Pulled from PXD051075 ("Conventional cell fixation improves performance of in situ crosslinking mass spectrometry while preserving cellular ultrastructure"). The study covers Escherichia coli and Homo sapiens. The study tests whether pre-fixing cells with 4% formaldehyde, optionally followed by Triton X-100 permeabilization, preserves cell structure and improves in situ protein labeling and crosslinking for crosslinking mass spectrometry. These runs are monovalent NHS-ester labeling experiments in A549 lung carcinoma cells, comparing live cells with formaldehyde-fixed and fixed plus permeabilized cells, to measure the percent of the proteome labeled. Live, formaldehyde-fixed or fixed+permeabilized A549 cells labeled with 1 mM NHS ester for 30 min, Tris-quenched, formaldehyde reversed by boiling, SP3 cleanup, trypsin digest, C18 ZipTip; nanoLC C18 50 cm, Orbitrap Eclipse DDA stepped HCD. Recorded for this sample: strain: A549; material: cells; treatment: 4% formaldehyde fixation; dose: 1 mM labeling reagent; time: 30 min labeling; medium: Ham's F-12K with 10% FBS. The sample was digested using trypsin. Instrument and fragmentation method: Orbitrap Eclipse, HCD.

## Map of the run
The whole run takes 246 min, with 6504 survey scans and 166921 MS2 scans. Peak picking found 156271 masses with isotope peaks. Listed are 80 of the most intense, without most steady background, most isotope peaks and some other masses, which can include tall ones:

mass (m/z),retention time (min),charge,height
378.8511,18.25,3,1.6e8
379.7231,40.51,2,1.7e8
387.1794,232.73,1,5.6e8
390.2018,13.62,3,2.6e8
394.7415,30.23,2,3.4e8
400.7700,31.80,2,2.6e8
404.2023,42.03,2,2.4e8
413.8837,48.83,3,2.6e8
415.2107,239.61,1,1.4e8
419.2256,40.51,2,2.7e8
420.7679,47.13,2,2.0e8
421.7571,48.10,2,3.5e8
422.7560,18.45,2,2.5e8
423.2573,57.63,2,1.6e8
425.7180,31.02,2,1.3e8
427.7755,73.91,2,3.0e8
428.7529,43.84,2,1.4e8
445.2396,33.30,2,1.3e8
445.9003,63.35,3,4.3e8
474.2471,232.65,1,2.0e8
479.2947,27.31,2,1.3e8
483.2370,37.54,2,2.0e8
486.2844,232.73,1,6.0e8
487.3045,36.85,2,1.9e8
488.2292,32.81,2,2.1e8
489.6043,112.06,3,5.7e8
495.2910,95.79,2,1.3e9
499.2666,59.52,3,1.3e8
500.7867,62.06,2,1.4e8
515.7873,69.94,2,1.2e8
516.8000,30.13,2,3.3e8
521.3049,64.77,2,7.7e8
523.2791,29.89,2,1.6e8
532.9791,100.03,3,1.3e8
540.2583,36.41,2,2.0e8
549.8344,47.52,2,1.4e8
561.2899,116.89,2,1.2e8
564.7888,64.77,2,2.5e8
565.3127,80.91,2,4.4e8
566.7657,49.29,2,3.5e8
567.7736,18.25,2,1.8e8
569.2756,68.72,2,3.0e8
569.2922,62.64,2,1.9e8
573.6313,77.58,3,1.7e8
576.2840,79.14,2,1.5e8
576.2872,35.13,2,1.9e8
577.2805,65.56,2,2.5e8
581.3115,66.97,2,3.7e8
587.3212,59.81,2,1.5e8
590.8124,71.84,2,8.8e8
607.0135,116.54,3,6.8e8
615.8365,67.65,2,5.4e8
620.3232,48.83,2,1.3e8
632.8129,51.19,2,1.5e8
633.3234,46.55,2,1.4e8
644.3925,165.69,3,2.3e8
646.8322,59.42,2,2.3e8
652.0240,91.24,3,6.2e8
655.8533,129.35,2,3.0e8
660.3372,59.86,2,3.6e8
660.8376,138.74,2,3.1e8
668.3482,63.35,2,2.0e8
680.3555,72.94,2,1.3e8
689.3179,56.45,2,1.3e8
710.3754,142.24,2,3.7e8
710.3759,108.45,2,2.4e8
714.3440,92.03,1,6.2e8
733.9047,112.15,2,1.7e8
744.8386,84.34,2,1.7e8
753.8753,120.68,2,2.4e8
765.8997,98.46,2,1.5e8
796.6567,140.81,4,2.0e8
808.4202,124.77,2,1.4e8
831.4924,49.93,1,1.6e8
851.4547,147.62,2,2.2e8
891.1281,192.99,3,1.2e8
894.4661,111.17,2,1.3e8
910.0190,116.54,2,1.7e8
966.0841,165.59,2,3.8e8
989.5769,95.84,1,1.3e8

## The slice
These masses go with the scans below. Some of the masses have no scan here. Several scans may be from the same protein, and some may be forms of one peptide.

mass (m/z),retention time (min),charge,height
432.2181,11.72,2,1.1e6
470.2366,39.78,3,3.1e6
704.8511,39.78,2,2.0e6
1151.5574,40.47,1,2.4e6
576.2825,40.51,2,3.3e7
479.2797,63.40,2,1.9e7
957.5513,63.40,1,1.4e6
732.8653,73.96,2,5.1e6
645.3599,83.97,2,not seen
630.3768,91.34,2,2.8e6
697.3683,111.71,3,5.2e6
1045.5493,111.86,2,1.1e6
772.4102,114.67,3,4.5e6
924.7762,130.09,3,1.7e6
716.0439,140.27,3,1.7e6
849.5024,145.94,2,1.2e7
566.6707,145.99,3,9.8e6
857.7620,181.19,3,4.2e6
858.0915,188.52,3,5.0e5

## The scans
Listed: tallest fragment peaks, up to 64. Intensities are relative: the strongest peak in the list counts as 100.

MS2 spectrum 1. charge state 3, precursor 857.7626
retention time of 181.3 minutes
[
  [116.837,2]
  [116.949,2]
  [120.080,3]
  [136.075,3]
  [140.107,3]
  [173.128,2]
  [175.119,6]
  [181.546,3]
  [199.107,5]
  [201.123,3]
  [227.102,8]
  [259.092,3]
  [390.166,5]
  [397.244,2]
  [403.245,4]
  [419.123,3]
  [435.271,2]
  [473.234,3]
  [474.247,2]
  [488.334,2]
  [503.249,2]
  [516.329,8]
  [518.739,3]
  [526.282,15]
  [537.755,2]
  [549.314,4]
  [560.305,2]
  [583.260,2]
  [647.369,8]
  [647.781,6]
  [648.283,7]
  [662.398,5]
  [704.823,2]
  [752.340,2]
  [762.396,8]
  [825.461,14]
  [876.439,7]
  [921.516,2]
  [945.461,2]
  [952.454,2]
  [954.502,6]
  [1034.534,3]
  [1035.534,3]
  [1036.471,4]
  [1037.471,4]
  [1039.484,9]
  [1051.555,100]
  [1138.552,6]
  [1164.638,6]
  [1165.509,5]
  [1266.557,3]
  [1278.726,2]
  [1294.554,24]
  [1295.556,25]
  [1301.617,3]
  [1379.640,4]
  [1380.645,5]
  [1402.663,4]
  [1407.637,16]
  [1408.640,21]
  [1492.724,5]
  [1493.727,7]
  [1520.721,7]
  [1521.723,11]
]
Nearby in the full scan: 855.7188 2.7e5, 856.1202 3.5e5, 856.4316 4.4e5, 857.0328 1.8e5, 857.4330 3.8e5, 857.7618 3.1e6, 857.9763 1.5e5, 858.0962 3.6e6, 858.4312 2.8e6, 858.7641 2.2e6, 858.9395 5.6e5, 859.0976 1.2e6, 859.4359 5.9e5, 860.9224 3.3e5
Explained peaks: 175.119 = y_1, 435.271 = y_3, 549.314 = y_4, 662.398 = y_5, 825.461 = y_6, 954.502 = y_7, 1051.555 = y_8, 526.282 = y_8 2+, 1164.638 = y_9, 403.245 = b_3, 516.329 = b_4, 647.369 = b_5, 762.396 = b_6, 876.439 = b_7, 1036.471 = b_8, 518.739 = b_8 2+, 1165.509 = b_9, 583.260 = b_9 2+, 1294.554 = b_10, 647.781 = b_10 2+, 1407.637 = b_11, 1520.721 = b_12, 1034.534 = y_8-NH3, 120.080 = b_2-NH3 2+, 488.334 = a_4, 1266.557 = a_10, 1379.640 = a_11, 1492.724 = a_12, 199.107 = internal PE-CO, 227.102 = internal PE, 259.092 = internal EE, 390.166 = internal PEY, 419.123 = internal C(+57.02)EE, 503.249 = internal IPEY, 136.075 = imm. Y, 648.283 = b_10 2+ M+1, 1035.534 = y_8-NH3 M+1, 1037.471 = b_8 M+1, 1295.556 = b_10 M+1, 1380.645 = a_11 M+1, 1408.640 = b_11 M+1, 1493.727 = a_12 M+1, 1521.723 = b_12 M+1
First choice: RVFIMDNC(+57.02)EELIPEYLNFIR
Confidence in the match: very high
Source protein: Heat shock protein HSP 90-alpha (HSP90AA1, P07900)

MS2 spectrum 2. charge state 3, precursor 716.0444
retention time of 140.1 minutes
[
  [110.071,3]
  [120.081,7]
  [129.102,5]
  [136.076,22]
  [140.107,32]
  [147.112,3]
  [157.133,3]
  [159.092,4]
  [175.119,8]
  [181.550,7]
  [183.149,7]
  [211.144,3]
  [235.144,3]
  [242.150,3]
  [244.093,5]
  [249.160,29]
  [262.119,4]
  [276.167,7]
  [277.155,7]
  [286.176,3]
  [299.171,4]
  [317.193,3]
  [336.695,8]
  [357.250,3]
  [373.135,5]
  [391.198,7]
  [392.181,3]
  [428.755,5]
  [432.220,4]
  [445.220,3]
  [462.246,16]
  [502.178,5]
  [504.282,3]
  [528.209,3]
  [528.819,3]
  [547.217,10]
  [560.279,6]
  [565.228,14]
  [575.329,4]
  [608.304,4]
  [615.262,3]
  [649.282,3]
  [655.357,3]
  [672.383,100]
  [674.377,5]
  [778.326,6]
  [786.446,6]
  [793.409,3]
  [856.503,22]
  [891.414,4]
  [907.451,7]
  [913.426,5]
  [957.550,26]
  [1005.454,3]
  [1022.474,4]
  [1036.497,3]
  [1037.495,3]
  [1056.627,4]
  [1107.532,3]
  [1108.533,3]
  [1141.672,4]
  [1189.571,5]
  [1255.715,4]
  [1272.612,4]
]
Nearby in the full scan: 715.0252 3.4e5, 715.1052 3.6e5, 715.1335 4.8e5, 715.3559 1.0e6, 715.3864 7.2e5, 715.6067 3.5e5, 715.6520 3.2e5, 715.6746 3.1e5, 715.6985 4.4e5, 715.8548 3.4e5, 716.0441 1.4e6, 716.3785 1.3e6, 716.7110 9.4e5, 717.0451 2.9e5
Explained peaks: 175.119 = y_1, 276.167 = y_2, 462.246 = y_3, 575.329 = y_4, 672.383 = y_5, 336.695 = y_5 2+, 856.503 = y_6, 428.755 = y_6 2+, 957.550 = y_7, 1141.672 = y_8, 1255.715 = y_9, 277.155 = b_2, 392.181 = b_3, 649.282 = b_5, 778.326 = b_6, 891.414 = b_7, 1005.454 = b_8, 1189.571 = b_9, 445.220 = y_3-NH3, 655.357 = y_5-NH3, 1272.612 = b_10-H2O, 249.160 = a_2, 183.149 = internal PI-CO, 211.144 = internal PI, 244.093 = internal DQ, 286.176 = internal K(+56.03)T, 299.171 = internal NK(+56.03), 373.135 = internal DQE, 502.178 = internal DQEE, 136.076 = imm. Y, 159.092 = imm. W
First choice: YIDQEELNK(+56.03)TK(+56.03)PIWTR
Confidence in the match: high
Source protein: Heat shock protein HSP 90-alpha (HSP90AA1, P07900) (or a close relative)

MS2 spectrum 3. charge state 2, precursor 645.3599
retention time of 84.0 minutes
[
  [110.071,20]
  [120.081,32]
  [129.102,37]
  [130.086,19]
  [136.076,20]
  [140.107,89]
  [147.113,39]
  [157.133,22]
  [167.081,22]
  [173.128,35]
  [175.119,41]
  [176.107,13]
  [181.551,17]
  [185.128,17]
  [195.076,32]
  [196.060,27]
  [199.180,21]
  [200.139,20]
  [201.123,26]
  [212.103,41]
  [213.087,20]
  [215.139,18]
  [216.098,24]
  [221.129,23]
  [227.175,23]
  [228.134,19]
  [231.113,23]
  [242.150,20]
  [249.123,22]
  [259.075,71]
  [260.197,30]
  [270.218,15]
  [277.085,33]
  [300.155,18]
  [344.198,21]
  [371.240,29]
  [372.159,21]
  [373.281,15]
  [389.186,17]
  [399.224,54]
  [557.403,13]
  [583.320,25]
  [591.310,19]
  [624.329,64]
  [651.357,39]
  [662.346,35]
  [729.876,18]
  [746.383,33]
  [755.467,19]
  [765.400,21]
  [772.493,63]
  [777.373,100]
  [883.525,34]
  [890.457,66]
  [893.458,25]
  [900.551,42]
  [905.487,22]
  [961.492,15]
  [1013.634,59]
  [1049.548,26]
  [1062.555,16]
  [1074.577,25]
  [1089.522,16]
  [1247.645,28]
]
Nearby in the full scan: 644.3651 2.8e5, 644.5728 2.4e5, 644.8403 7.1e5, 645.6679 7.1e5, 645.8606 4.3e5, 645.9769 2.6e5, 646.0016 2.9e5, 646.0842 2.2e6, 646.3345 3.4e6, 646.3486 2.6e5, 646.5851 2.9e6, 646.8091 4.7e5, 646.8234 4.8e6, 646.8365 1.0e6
Explained peaks: 147.113 = y_1, 260.197 = y_2, 373.281 = y_3, 557.403 = y_4, 772.493 = y_6, 900.551 = y_7, 1013.634 = y_8, 277.085 = b_2, 129.102 = y_1-H2O, 130.086 = y_1-NH3, 755.467 = y_6-NH3, 883.525 = y_7-NH3, 213.087 = b_2-CH4SO, 259.075 = b_2-H2O, 372.159 = b_3-H2O, 389.186 = internal M(+15.99)LQ
First choice: EM(+15.99)LQQSK(+56.03)ILK
Confidence in the match: high
Source protein: Heat shock protein HSP 90-alpha (HSP90AA1, P07900) (or a close relative)

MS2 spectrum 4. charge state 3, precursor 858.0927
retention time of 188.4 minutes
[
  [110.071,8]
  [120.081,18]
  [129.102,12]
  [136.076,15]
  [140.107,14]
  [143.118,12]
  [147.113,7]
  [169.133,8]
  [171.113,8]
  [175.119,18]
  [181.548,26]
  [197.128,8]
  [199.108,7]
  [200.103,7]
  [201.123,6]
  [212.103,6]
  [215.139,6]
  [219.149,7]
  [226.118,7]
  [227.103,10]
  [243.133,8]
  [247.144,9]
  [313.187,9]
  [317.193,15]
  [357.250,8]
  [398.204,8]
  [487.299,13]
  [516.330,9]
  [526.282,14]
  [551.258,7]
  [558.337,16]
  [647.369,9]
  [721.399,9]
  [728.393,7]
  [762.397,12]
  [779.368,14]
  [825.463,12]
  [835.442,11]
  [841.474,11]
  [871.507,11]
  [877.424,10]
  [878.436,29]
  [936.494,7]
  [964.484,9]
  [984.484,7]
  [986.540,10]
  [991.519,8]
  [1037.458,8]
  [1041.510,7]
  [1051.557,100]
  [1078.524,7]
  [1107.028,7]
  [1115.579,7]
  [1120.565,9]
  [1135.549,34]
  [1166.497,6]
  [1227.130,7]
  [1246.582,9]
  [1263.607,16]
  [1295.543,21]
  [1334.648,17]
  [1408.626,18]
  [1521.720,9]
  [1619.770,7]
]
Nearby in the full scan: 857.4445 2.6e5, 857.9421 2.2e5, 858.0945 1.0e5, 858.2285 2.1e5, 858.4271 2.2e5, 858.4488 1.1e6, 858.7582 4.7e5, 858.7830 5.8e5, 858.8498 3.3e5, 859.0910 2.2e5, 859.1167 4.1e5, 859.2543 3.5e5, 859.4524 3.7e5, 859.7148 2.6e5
Compared with scan 1, the neutral mass is about 0.99 Da heavier. Shared peaks include scan 1's b_4, b_5, b_6, y_1, y_6, y_8 and y_8 2+. Shifted by that mass: that scan's b_7 to 877.424, b_8 to 1037.458, b_9 to 1166.497, b_10 to 1295.543, b_11 to 1408.626.
Explained peaks: 175.119 = y_1, 825.463 = y_6, 1051.557 = y_8, 526.282 = y_8 2+, 516.330 = b_4, 647.369 = b_5, 762.397 = b_6, 877.424 = b_7, 1037.458 = b_8, 1166.497 = b_9, 1295.543 = b_10, 1408.626 = b_11, 1521.720 = b_12, 936.494 = y_7-H2O, 120.081 = b_2-NH3 2+, 136.076 = imm. Y
First choice: RVFIMDN(+0.98)C(+57.02)EELIPEYLNFIR
Confidence in the match: very high
Source protein: Heat shock protein HSP 90-alpha (HSP90AA1, P07900)

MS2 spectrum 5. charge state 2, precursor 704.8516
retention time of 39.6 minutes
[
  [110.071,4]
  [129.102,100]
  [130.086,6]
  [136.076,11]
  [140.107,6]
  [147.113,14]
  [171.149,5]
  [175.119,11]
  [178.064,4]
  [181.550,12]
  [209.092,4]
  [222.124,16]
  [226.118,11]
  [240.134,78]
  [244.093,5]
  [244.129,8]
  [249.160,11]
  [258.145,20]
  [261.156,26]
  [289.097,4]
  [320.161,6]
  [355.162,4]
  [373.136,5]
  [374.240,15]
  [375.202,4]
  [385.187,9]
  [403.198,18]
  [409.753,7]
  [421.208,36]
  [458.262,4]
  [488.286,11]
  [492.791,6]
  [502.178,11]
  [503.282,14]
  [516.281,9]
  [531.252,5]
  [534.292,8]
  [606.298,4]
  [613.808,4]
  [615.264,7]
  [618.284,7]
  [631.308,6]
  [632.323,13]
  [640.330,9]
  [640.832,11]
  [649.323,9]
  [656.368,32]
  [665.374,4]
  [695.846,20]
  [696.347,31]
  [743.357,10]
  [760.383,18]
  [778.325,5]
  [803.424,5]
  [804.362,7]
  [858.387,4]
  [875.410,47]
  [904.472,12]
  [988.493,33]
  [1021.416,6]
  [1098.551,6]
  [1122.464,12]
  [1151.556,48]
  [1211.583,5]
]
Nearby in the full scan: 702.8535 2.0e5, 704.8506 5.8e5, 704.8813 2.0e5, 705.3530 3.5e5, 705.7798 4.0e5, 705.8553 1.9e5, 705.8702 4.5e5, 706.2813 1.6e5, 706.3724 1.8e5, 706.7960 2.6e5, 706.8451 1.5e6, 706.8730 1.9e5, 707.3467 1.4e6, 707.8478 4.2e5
Explained peaks: 147.113 = y_1, 261.156 = y_2, 374.240 = y_3, 503.282 = y_4, 632.323 = y_5, 760.383 = y_6, 875.410 = y_7, 988.493 = y_8, 1151.556 = y_9, 640.330 = y_10 2+, 258.145 = b_2, 421.208 = b_3, 534.292 = b_4, 649.323 = b_5, 129.102 = y_1-H2O, 130.086 = y_1-NH3, 244.129 = y_2-NH3, 743.357 = y_6-NH3, 858.387 = y_7-NH3, 240.134 = b_2-H2O, 403.198 = b_3-H2O, 516.281 = b_4-H2O, 631.308 = b_5-H2O, 695.846 = precursor-H2O 2+, 244.093 = internal DQ, 373.136 = internal DQE, 502.178 = internal DQEE, 136.076 = imm. Y, 640.832 = y_10 2+ M+1, 696.347 = precursor-H2O 2+ M+1
First choice: EKYIDQEELNK
Confidence in the match: very high
Source protein: Heat shock protein HSP 90-alpha (HSP90AA1, P07900) (or a close relative)

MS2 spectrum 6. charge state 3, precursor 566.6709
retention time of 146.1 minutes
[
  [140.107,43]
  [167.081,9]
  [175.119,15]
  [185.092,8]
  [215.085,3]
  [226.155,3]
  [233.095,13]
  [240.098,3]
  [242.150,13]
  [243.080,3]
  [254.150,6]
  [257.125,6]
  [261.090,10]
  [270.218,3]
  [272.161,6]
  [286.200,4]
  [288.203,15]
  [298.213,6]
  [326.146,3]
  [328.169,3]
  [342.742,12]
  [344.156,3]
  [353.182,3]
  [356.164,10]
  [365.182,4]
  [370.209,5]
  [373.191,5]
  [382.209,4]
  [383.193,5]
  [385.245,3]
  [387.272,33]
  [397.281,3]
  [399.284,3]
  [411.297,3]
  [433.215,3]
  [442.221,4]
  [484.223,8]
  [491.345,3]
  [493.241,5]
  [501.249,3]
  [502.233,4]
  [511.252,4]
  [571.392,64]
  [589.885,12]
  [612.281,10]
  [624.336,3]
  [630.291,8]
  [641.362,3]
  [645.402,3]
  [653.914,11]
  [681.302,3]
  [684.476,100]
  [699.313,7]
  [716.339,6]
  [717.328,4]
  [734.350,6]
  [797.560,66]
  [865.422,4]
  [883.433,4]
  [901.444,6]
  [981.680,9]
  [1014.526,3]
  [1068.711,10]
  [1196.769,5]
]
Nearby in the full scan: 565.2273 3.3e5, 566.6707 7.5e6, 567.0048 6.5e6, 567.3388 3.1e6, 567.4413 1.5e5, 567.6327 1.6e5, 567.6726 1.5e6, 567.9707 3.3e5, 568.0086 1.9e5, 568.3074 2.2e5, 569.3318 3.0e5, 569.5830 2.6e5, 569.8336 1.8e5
Explained peaks: 175.119 = y_1, 288.203 = y_2, 387.272 = y_3, 571.392 = y_4, 286.200 = y_4 2+, 684.476 = y_5, 342.742 = y_5 2+, 797.560 = y_6, 399.284 = y_6 2+, 981.680 = y_7, 491.345 = y_7 2+, 1068.711 = y_8, 1196.769 = y_9, 261.090 = b_2, 502.233 = b_4, 630.291 = b_5, 717.328 = b_6, 901.444 = b_7, 1014.526 = b_8, 589.885 = y_9-H2O 2+, 653.914 = y_10-H2O 2+, 243.080 = b_2-H2O, 356.164 = b_3-H2O, 484.223 = b_4-H2O, 612.281 = b_5-H2O, 699.313 = b_6-H2O, 883.433 = b_7-H2O, 442.221 = b_7-H2O 2+, 233.095 = a_2, 242.150 = internal LQ, 254.150 = internal SK(+56.03)-H2O, 257.125 = internal QQ, 270.218 = internal K(+56.03)I-CO, 272.161 = internal SK(+56.03), 298.213 = internal K(+56.03)I, 326.146 = internal QQS-H2O, 344.156 = internal QQS, 370.209 = internal LQQ, 373.191 = internal MLQ, 385.245 = internal SK(+56.03)I, 397.281 = internal LK(+56.03)V, 411.297 = internal K(+56.03)IL, 501.249 = internal MLQQ
First choice: EMLQQSK(+56.03)ILK(+56.03)VIR
Confidence in the match: high
Source protein: Heat shock protein HSP 90-alpha (HSP90AA1, P07900) (or a close relative)

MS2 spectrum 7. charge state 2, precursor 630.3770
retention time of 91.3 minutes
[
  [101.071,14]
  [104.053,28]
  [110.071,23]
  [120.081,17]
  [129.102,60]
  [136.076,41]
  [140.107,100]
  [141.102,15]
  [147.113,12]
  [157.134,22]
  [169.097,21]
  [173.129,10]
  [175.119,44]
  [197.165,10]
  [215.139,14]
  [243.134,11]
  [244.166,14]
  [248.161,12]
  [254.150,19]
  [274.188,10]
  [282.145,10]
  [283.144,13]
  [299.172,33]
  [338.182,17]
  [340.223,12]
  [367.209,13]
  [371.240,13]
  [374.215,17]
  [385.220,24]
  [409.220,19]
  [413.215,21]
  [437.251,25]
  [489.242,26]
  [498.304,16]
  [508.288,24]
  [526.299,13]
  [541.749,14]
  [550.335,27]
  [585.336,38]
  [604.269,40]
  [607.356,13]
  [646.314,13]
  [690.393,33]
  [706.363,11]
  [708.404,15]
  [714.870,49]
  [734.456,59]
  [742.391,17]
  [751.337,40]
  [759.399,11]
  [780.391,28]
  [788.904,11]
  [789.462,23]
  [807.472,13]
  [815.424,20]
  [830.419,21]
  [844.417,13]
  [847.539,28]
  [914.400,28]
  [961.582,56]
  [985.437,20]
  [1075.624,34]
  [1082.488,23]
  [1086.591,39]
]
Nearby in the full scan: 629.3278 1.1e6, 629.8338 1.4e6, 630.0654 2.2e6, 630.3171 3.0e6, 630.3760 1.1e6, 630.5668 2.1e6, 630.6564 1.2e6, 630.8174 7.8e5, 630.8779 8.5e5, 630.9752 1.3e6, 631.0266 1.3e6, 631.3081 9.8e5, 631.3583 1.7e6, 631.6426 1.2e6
Explained peaks: 175.119 = y_1, 274.188 = y_2, 437.251 = y_3, 550.335 = y_4, 734.456 = y_5, 847.539 = y_6, 961.582 = y_7, 1075.624 = y_8, 299.172 = b_2, 413.215 = b_3, 526.299 = b_4, 282.145 = b_2-NH3, 508.288 = b_4-H2O, 157.134 = a_1, 385.220 = a_3, 498.304 = a_4, 136.076 = imm. Y
First choice: K(+56.03)NNIK(+56.03)LYVR
Confidence in the match: high
Source protein: Heat shock protein HSP 90-alpha (HSP90AA1, P07900) (or a close relative)

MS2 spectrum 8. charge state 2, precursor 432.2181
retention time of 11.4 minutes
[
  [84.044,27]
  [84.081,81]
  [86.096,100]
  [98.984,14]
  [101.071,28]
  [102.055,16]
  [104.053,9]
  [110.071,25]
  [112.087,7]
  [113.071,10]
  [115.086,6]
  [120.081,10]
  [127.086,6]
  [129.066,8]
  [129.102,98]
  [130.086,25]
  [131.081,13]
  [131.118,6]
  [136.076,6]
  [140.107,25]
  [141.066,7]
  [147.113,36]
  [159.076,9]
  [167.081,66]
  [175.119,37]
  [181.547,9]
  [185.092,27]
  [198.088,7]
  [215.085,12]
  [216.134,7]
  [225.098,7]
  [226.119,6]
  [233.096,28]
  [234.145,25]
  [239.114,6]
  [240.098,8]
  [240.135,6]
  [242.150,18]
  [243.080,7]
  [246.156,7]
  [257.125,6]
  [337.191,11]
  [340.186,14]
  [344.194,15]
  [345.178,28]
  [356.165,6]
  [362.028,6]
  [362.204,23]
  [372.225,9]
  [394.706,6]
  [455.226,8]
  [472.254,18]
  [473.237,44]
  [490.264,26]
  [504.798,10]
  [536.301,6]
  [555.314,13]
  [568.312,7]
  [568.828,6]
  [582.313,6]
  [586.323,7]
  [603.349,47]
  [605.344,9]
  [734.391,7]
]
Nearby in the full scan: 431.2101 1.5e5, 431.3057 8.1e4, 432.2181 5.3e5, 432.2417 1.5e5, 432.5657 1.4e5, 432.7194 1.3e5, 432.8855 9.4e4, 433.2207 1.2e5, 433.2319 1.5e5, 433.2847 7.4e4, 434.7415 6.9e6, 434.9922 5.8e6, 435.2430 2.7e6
Against scan 6, the neutral mass is about 834.57 Da lighter. Moved by the same mass: that scan's y_7 to 147.113 (y_1 here), y_8 to 234.145 (y_2 here), y_9 to 362.204 (y_3 here).
Explained peaks: 147.113 = y_1, 234.145 = y_2, 362.204 = y_3, 490.264 = y_4, 603.349 = y_5, 734.391 = y_6, 129.102 = y_1-H2O, 130.086 = y_1-NH3, 216.134 = y_2-H2O, 344.194 = y_3-H2O, 345.178 = y_3-NH3, 472.254 = y_4-H2O, 473.237 = y_4-NH3, 586.323 = y_5-NH3, 243.080 = b_2-H2O, 356.165 = b_3-H2O, 102.055 = a_1, 233.096 = a_2, 84.044 = imm. E-H2O, 84.081 = imm. K-NH3, 86.096 = imm. L/I, 101.071 = imm. Q, 104.053 = imm. M
First choice: EMLQQSK
Confidence in the match: very high
Source protein: Heat shock protein HSP 90-alpha (HSP90AA1, P07900) (or a close relative)

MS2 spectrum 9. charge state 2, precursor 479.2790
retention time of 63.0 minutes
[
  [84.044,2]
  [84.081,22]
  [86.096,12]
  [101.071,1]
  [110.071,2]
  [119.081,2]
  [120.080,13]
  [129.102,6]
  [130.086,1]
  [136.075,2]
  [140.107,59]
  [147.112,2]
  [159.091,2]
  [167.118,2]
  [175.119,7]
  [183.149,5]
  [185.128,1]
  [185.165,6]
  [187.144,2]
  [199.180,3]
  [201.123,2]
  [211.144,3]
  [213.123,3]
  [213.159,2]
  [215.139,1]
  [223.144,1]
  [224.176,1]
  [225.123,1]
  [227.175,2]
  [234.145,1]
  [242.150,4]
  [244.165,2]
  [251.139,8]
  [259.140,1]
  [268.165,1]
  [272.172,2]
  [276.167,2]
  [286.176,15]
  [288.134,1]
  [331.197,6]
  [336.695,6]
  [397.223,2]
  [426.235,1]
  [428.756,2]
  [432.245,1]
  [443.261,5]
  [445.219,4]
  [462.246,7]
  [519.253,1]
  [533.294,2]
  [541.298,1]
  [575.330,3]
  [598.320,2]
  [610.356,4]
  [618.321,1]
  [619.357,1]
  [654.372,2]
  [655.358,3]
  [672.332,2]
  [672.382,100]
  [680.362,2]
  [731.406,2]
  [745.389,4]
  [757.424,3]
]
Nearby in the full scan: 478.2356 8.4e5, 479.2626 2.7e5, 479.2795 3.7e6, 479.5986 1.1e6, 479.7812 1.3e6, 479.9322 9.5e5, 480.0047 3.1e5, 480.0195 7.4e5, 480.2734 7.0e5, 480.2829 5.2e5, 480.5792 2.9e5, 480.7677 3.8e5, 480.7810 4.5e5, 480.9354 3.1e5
Against scan 2, this peptide measures about 1188.57 Da lighter. The peaks in common include scan 2's y_1, y_2, y_3, y_4, y_5, y_5 2+ and y_6 2+.
Explained peaks: 175.119 = y_1, 276.167 = y_2, 462.246 = y_3, 575.330 = y_4, 672.382 = y_5, 336.695 = y_5 2+, 428.756 = y_6 2+, 286.176 = b_2, 259.140 = y_2-NH3, 445.219 = y_3-NH3, 654.372 = y_5-H2O, 655.358 = y_5-NH3, 268.165 = b_2-H2O, 183.149 = internal PI-CO, 211.144 = internal PI, 288.134 = internal WT, 397.223 = internal PIW, 86.096 = imm. L/I, 159.091 = imm. W
First choice: TK(+56.03)PIWTR
Confidence in the match: high
Source protein: Heat shock protein HSP 90-alpha (HSP90AA1, P07900) (or a close relative)

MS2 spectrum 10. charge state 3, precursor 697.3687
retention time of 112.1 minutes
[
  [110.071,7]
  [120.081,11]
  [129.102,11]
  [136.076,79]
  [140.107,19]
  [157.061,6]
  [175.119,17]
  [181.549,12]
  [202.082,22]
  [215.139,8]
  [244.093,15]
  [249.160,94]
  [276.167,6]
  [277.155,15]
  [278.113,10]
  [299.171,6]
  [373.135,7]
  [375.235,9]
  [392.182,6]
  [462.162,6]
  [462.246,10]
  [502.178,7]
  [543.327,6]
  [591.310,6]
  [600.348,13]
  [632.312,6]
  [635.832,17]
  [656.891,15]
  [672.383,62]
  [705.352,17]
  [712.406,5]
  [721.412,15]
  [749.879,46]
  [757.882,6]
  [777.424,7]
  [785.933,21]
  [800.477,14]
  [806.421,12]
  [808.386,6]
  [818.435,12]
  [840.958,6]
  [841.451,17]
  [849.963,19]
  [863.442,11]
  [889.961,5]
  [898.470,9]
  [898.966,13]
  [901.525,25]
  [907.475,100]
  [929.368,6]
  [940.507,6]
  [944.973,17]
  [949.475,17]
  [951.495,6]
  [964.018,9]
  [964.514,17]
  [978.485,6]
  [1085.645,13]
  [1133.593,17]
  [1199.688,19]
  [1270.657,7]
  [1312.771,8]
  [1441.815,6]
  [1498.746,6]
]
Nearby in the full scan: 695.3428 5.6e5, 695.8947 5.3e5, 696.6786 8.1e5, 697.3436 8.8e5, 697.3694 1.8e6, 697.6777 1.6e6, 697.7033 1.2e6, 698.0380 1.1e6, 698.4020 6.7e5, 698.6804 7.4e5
Compared with scan 2, this peptide measures about 56.03 Da lighter. The peaks in common include that scan's b_2, b_3, y_1, y_2, y_3 and y_5. Moved by the same mass: scan 2's y_6 to 800.477, y_7 to 901.525, y_8 to 1085.645, y_9 to 1199.688.
Explained peaks: 175.119 = y_1, 276.167 = y_2, 462.246 = y_3, 672.383 = y_5, 800.477 = y_6, 901.525 = y_7, 1085.645 = y_8, 543.327 = y_8 2+, 1199.688 = y_9, 600.348 = y_9 2+, 1312.771 = y_10, 656.891 = y_10 2+, 1441.815 = y_11, 721.412 = y_11 2+, 785.933 = y_12 2+, 849.963 = y_13 2+, 907.475 = y_14 2+, 964.018 = y_15 2+, 277.155 = b_2, 392.182 = b_3, 712.406 = y_11-H2O 2+, 777.424 = y_12-NH3 2+, 840.958 = y_13-H2O 2+, 841.451 = y_13-NH3 2+, 898.470 = y_14-H2O 2+, 1498.746 = b_12-NH3, 749.879 = b_12-NH3 2+, 806.421 = b_13-NH3 2+, 898.966 = b_14-H2O 2+, 249.160 = a_2, 244.093 = internal DQ, 299.171 = internal NK(+56.03), 373.135 = internal DQE, 502.178 = internal DQEE, 136.076 = imm. Y, 964.514 = y_15 2+ M+1
First choice: YIDQEELNK(+56.03)TKPIWTR
Confidence in the match: high
Source protein: Heat shock protein HSP 90-alpha (HSP90AA1, P07900) (or a close relative)

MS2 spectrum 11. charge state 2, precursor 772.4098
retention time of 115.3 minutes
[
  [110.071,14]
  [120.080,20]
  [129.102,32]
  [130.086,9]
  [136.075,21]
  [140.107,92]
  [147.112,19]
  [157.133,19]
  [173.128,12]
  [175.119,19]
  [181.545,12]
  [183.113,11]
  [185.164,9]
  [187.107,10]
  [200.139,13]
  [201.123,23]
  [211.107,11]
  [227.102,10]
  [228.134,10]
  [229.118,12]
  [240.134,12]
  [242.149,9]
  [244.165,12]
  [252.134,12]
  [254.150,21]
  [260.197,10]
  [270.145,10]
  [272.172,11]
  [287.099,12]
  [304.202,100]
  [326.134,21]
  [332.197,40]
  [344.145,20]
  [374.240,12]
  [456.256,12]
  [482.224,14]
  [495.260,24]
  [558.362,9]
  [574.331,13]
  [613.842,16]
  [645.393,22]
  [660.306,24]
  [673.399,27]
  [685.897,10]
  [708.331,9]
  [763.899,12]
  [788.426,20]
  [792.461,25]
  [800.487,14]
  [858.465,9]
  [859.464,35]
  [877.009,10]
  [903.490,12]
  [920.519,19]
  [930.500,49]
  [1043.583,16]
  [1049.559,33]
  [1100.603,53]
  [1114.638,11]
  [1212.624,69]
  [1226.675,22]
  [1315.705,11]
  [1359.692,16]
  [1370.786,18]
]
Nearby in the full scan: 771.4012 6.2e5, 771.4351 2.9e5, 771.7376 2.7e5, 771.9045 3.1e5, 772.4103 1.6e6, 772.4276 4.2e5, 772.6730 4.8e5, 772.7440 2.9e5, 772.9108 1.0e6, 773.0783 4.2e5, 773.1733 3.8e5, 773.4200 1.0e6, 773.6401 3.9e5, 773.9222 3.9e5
Explained peaks: 147.112 = y_1, 260.197 = y_2, 374.240 = y_3, 558.362 = y_4, 645.393 = y_5, 792.461 = y_6, 920.519 = y_7, 1049.559 = y_8, 1212.624 = y_9, 1359.692 = y_10, 332.197 = b_2, 495.260 = b_3, 129.102 = y_1-H2O, 130.086 = y_1-NH3, 903.490 = y_7-NH3, 157.133 = a_1, 304.202 = a_2, 763.899 = precursor-NH3 2+, 120.080 = imm. F, 136.075 = imm. Y
First choice: K(+56.03)FYEQFSK(+56.03)NIK
Confidence in the match: high
Source protein: Heat shock protein HSP 90-alpha (HSP90AA1, P07900)

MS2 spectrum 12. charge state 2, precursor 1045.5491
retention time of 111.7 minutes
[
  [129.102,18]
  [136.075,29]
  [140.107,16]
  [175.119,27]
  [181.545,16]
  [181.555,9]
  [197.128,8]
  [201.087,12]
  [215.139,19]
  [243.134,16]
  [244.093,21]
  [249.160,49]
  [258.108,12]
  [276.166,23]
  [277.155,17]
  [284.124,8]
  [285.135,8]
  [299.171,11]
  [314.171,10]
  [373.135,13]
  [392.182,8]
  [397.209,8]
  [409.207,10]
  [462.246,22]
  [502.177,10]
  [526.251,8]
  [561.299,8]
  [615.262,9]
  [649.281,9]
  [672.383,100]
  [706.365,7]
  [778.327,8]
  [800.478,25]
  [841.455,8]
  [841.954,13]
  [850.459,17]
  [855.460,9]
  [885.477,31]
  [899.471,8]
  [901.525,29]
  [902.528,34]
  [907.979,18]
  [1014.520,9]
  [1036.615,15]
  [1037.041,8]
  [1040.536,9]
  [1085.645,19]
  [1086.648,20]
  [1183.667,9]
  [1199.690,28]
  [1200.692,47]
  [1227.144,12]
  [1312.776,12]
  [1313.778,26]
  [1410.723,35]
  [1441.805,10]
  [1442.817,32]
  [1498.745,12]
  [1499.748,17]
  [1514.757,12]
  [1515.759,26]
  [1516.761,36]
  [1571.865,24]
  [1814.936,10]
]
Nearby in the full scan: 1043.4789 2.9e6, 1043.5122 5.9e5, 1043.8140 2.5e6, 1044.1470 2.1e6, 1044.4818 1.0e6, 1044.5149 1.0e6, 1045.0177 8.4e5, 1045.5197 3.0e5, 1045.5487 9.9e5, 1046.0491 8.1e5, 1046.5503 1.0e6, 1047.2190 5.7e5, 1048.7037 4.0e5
Same neutral mass as scan 10, in a different charge state and at about the same time. Recurring here: scan 10's y_3, y_5, y_6, y_7, y_8, y_9, y_10 and y_11.
Explained peaks: 175.119 = y_1, 276.166 = y_2, 462.246 = y_3, 672.383 = y_5, 800.478 = y_6, 901.525 = y_7, 1085.645 = y_8, 1199.690 = y_9, 1312.776 = y_10, 1441.805 = y_11, 277.155 = b_2, 392.182 = b_3, 649.281 = b_5, 778.327 = b_6, 1515.759 = b_12, 1814.936 = b_14, 907.979 = b_14 2+, 841.455 = y_13-NH3 2+, 1498.745 = b_12-NH3, 249.160 = a_2, 1037.041 = precursor-NH3 2+, 215.139 = internal EL-CO, 243.134 = internal EL, 244.093 = internal DQ, 258.108 = internal QE, 299.171 = internal NK(+56.03), 373.135 = internal DQE, 502.177 = internal DQEE, 136.075 = imm. Y, 841.954 = y_13-NH3 2+ M+1, 902.528 = y_7 M+1, 1086.648 = y_8 M+1, 1499.748 = b_12-NH3 M+1, 1516.761 = b_12 M+1
First choice: YIDQEELNK(+56.03)TKPIWTR
Confidence in the match: high
Source protein: Heat shock protein HSP 90-alpha (HSP90AA1, P07900) (or a close relative)

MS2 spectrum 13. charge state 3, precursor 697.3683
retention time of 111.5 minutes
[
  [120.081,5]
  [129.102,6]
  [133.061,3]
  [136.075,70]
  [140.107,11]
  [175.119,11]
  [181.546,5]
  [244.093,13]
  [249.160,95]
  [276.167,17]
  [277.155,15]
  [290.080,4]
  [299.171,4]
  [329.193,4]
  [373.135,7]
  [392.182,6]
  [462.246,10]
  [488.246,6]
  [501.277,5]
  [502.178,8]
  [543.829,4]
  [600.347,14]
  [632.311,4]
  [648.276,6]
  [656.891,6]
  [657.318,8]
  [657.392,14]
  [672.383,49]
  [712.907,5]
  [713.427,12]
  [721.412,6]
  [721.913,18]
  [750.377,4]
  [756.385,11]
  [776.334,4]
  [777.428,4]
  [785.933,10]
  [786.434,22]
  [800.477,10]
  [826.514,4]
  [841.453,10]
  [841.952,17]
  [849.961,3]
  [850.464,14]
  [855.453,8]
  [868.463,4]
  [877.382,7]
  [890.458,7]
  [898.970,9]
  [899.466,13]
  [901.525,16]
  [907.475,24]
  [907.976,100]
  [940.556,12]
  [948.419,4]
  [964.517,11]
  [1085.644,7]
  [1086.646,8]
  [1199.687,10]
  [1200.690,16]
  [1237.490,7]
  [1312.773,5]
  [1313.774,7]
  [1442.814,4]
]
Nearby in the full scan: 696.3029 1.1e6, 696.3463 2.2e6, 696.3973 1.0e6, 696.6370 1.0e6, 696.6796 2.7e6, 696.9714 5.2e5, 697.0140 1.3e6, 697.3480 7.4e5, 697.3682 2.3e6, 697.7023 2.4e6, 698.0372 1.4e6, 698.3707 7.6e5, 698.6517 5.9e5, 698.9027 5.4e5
Same neutral mass as scan 12, at another charge and at about the same time. The peaks in common include scan 12's y_2, y_3, y_5, y_6, y_7, y_8, y_9 and y_10.
Explained peaks: 175.119 = y_1, 276.167 = y_2, 462.246 = y_3, 672.383 = y_5, 800.477 = y_6, 901.525 = y_7, 1085.644 = y_8, 1199.687 = y_9, 600.347 = y_9 2+, 1312.773 = y_10, 656.891 = y_10 2+, 721.412 = y_11 2+, 785.933 = y_12 2+, 849.961 = y_13 2+, 907.475 = y_14 2+, 277.155 = b_2, 392.182 = b_3, 907.976 = b_14 2+, 841.453 = y_13-NH3 2+, 898.970 = b_14-H2O 2+, 249.160 = a_2, 244.093 = internal DQ, 299.171 = internal NK(+56.03), 373.135 = internal DQE, 502.178 = internal DQEE, 136.075 = imm. Y, 841.952 = y_13-NH3 2+ M+1, 899.466 = b_14-H2O 2+ M+1, 1086.646 = y_8 M+1, 1313.774 = y_10 M+1
First choice: YIDQEELNK(+56.03)TKPIWTR
Confidence in the match: high
Source protein: Heat shock protein HSP 90-alpha (HSP90AA1, P07900) (or a close relative)

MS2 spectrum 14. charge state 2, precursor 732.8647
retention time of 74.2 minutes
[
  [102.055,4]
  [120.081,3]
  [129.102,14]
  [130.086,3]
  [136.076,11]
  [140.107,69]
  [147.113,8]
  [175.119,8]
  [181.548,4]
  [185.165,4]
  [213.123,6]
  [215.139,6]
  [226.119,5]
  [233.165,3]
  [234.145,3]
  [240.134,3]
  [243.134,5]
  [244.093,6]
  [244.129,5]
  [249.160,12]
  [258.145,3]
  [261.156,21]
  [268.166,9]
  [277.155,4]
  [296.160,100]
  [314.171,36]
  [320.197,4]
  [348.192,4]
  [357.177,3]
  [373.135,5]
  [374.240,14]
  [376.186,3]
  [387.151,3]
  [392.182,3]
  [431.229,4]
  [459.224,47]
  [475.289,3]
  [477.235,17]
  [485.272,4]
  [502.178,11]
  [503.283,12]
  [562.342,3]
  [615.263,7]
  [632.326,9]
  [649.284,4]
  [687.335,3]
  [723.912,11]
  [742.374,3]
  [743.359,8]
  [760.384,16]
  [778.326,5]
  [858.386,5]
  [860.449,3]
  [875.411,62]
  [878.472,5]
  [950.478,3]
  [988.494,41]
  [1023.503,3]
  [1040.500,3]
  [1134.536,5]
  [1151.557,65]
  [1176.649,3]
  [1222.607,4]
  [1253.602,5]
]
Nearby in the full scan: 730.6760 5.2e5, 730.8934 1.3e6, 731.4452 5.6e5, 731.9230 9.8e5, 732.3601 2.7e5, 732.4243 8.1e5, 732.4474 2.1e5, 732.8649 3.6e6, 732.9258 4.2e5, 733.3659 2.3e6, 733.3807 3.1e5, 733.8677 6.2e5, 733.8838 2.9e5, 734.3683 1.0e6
Relative to scan 5, the neutral mass is about 56.03 Da heavier. The peaks in common include that scan's y_2, y_3, y_4, y_5, y_6, y_7, y_8 and y_9. Shifted by that mass: that scan's b_2 to 314.171, b_3 to 477.235.
Explained peaks: 147.113 = y_1, 261.156 = y_2, 374.240 = y_3, 503.283 = y_4, 632.326 = y_5, 760.384 = y_6, 875.411 = y_7, 988.494 = y_8, 1151.557 = y_9, 314.171 = b_2, 477.235 = b_3, 129.102 = y_1-H2O, 130.086 = y_1-NH3, 244.129 = y_2-NH3, 485.272 = y_4-H2O, 742.374 = y_6-H2O, 743.359 = y_6-NH3, 858.386 = y_7-NH3, 1134.536 = y_9-NH3, 296.160 = b_2-H2O, 459.224 = b_3-H2O, 687.335 = b_5-H2O, 102.055 = a_1, 215.139 = internal EL-CO, 243.134 = internal EL, 244.093 = internal DQ, 249.160 = internal YI-CO, 277.155 = internal YI, 320.197 = internal K(+56.03)Y-CO, 348.192 = internal K(+56.03)Y, 357.177 = internal IDQ, 373.135 = internal DQE, 387.151 = internal QEE, 392.182 = internal YID, 502.178 = internal DQEE, 136.076 = imm. Y
First choice: EK(+56.03)YIDQEELNK
Confidence in the match: high
Source protein: Heat shock protein HSP 90-alpha (HSP90AA1, P07900) (or a close relative)

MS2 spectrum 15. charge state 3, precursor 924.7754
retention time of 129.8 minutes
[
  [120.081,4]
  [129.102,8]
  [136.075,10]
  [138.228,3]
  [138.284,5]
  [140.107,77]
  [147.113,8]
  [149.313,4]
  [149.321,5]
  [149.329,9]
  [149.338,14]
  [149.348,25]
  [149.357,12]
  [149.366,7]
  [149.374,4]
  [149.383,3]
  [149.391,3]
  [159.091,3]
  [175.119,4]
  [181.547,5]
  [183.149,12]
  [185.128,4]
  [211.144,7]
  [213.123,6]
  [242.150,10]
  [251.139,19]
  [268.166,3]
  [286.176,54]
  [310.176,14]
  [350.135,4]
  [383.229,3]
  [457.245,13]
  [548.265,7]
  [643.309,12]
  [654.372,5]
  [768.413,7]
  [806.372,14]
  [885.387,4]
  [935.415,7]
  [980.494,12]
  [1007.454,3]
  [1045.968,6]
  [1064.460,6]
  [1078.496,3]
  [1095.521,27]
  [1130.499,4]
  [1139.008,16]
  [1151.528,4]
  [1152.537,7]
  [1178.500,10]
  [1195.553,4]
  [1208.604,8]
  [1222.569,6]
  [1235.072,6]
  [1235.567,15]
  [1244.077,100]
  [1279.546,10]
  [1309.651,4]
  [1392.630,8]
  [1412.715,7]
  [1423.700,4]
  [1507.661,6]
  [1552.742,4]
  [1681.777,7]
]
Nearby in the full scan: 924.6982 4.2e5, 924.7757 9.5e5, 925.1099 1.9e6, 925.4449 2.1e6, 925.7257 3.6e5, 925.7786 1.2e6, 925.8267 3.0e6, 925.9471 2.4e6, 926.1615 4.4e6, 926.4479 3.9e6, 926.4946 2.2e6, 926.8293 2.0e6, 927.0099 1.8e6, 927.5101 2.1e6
Explained peaks: 147.113 = y_1, 310.176 = y_2, 457.245 = y_3, 643.309 = y_5, 806.372 = y_6, 935.415 = y_7, 1064.460 = y_8, 1178.500 = y_9, 1279.546 = y_10, 1392.630 = y_11, 1507.661 = y_12, 1045.968 = y_17 2+, 1139.008 = y_18 2+, 1195.553 = y_19 2+, 1244.077 = y_20 2+, 286.176 = b_2, 383.229 = b_3, 129.102 = y_1-H2O, 1130.499 = y_18-NH3 2+, 1235.072 = y_20-H2O 2+, 1235.567 = y_20-NH3 2+, 268.166 = b_2-H2O, 183.149 = internal PI-CO, 211.144 = internal PI, 350.135 = internal EYG, 654.372 = internal PIWTR, 768.413 = internal PIWTRN, 120.081 = imm. F, 136.075 = imm. Y, 159.091 = imm. W
First choice: TK(+56.03)PIWTRNPDDITNEEYGEFYK
Confidence in the match: high
Source protein: Heat shock protein HSP 90-alpha (HSP90AA1, P07900)

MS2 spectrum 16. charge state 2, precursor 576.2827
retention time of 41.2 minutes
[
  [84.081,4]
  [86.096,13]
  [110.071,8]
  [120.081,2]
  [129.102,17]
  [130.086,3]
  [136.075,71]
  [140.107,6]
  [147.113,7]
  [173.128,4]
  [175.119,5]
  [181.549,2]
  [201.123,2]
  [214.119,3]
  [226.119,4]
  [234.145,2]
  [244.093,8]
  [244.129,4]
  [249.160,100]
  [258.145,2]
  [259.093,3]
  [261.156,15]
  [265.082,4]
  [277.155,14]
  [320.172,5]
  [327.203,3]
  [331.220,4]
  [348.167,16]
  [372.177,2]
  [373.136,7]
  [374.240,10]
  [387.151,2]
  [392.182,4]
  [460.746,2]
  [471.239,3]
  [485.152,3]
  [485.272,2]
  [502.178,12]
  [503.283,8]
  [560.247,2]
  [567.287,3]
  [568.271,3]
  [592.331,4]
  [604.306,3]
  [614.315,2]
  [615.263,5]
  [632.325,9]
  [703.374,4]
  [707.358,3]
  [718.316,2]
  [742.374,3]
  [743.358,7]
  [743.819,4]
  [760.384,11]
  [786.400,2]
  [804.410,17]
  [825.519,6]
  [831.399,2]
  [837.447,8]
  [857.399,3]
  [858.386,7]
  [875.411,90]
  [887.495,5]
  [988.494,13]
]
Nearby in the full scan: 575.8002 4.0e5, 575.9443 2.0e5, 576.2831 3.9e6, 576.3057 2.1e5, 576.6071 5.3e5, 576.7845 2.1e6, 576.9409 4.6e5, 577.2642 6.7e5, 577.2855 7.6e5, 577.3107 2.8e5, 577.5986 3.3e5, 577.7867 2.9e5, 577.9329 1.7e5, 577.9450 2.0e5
Compared with scan 5, this peptide measures about 257.14 Da lighter. Shared peaks include that scan's y_1, y_2, y_3, y_4, y_5, y_6, y_7 and y_8. Shifted by that mass: that scan's b_4 to 277.155 (b_2 here), b_5 to 392.182 (b_3 here).
Explained peaks: 147.113 = y_1, 261.156 = y_2, 374.240 = y_3, 503.283 = y_4, 632.325 = y_5, 760.384 = y_6, 875.411 = y_7, 988.494 = y_8, 277.155 = b_2, 392.182 = b_3, 129.102 = y_1-H2O, 130.086 = y_1-NH3, 244.129 = y_2-NH3, 485.272 = y_4-H2O, 614.315 = y_5-H2O, 742.374 = y_6-H2O, 743.358 = y_6-NH3, 857.399 = y_7-H2O, 858.386 = y_7-NH3, 249.160 = a_2, 244.093 = internal DQ, 259.093 = internal EE, 372.177 = internal EEL, 373.136 = internal DQE, 387.151 = internal QEE, 502.178 = internal DQEE, 84.081 = imm. K-NH3, 86.096 = imm. L/I, 136.075 = imm. Y
First choice: YIDQEELNK
Confidence in the match: very high
Source protein: Heat shock protein HSP 90-alpha (HSP90AA1, P07900) (or a close relative)

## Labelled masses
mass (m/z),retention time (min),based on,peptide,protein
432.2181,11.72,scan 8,EMLQQSK,HSP90AA1 (or a close relative)
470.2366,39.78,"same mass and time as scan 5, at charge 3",EKYIDQEELNK,HSP90AA1 (or a close relative)
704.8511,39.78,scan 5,EKYIDQEELNK,HSP90AA1 (or a close relative)
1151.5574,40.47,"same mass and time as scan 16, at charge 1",YIDQEELNK,HSP90AA1 (or a close relative)
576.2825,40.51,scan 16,YIDQEELNK,HSP90AA1 (or a close relative)
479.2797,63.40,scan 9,TK(+56.03)PIWTR,HSP90AA1 (or a close relative)
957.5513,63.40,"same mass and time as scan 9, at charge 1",TK(+56.03)PIWTR,HSP90AA1 (or a close relative)
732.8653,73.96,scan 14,EK(+56.03)YIDQEELNK,HSP90AA1 (or a close relative)
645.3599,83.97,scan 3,EM(+15.99)LQQSK(+56.03)ILK,HSP90AA1 (or a close relative)
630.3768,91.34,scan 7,K(+56.03)NNIK(+56.03)LYVR,HSP90AA1 (or a close relative)
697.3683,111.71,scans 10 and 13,YIDQEELNK(+56.03)TKPIWTR,HSP90AA1 (or a close relative)
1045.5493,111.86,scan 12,YIDQEELNK(+56.03)TKPIWTR,HSP90AA1 (or a close relative)
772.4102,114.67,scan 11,K(+56.03)FYEQFSK(+56.03)NIK,HSP90AA1
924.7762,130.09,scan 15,TK(+56.03)PIWTRNPDDITNEEYGEFYK,HSP90AA1
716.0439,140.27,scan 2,YIDQEELNK(+56.03)TK(+56.03)PIWTR,HSP90AA1 (or a close relative)
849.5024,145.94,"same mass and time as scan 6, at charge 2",EMLQQSK(+56.03)ILK(+56.03)VIR,HSP90AA1 (or a close relative)
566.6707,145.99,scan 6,EMLQQSK(+56.03)ILK(+56.03)VIR,HSP90AA1 (or a close relative)
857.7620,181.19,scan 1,RVFIMDNC(+57.02)EELIPEYLNFIR,HSP90AA1
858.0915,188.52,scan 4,RVFIMDN(+0.98)C(+57.02)EELIPEYLNFIR,HSP90AA1

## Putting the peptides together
- Scans 1, 2, 3, 4, 5, 6, 7, 8, 9, 10, 11, 12, 13, 14, 15 and 16: 11 peptides of Heat shock protein HSP 90-alpha (HSP90AA1, P07900). These scans cover residues 282-314, 358-386, 401-413 and 436-446 of its 732 residues. 8 of the peptides could also come from a close relative.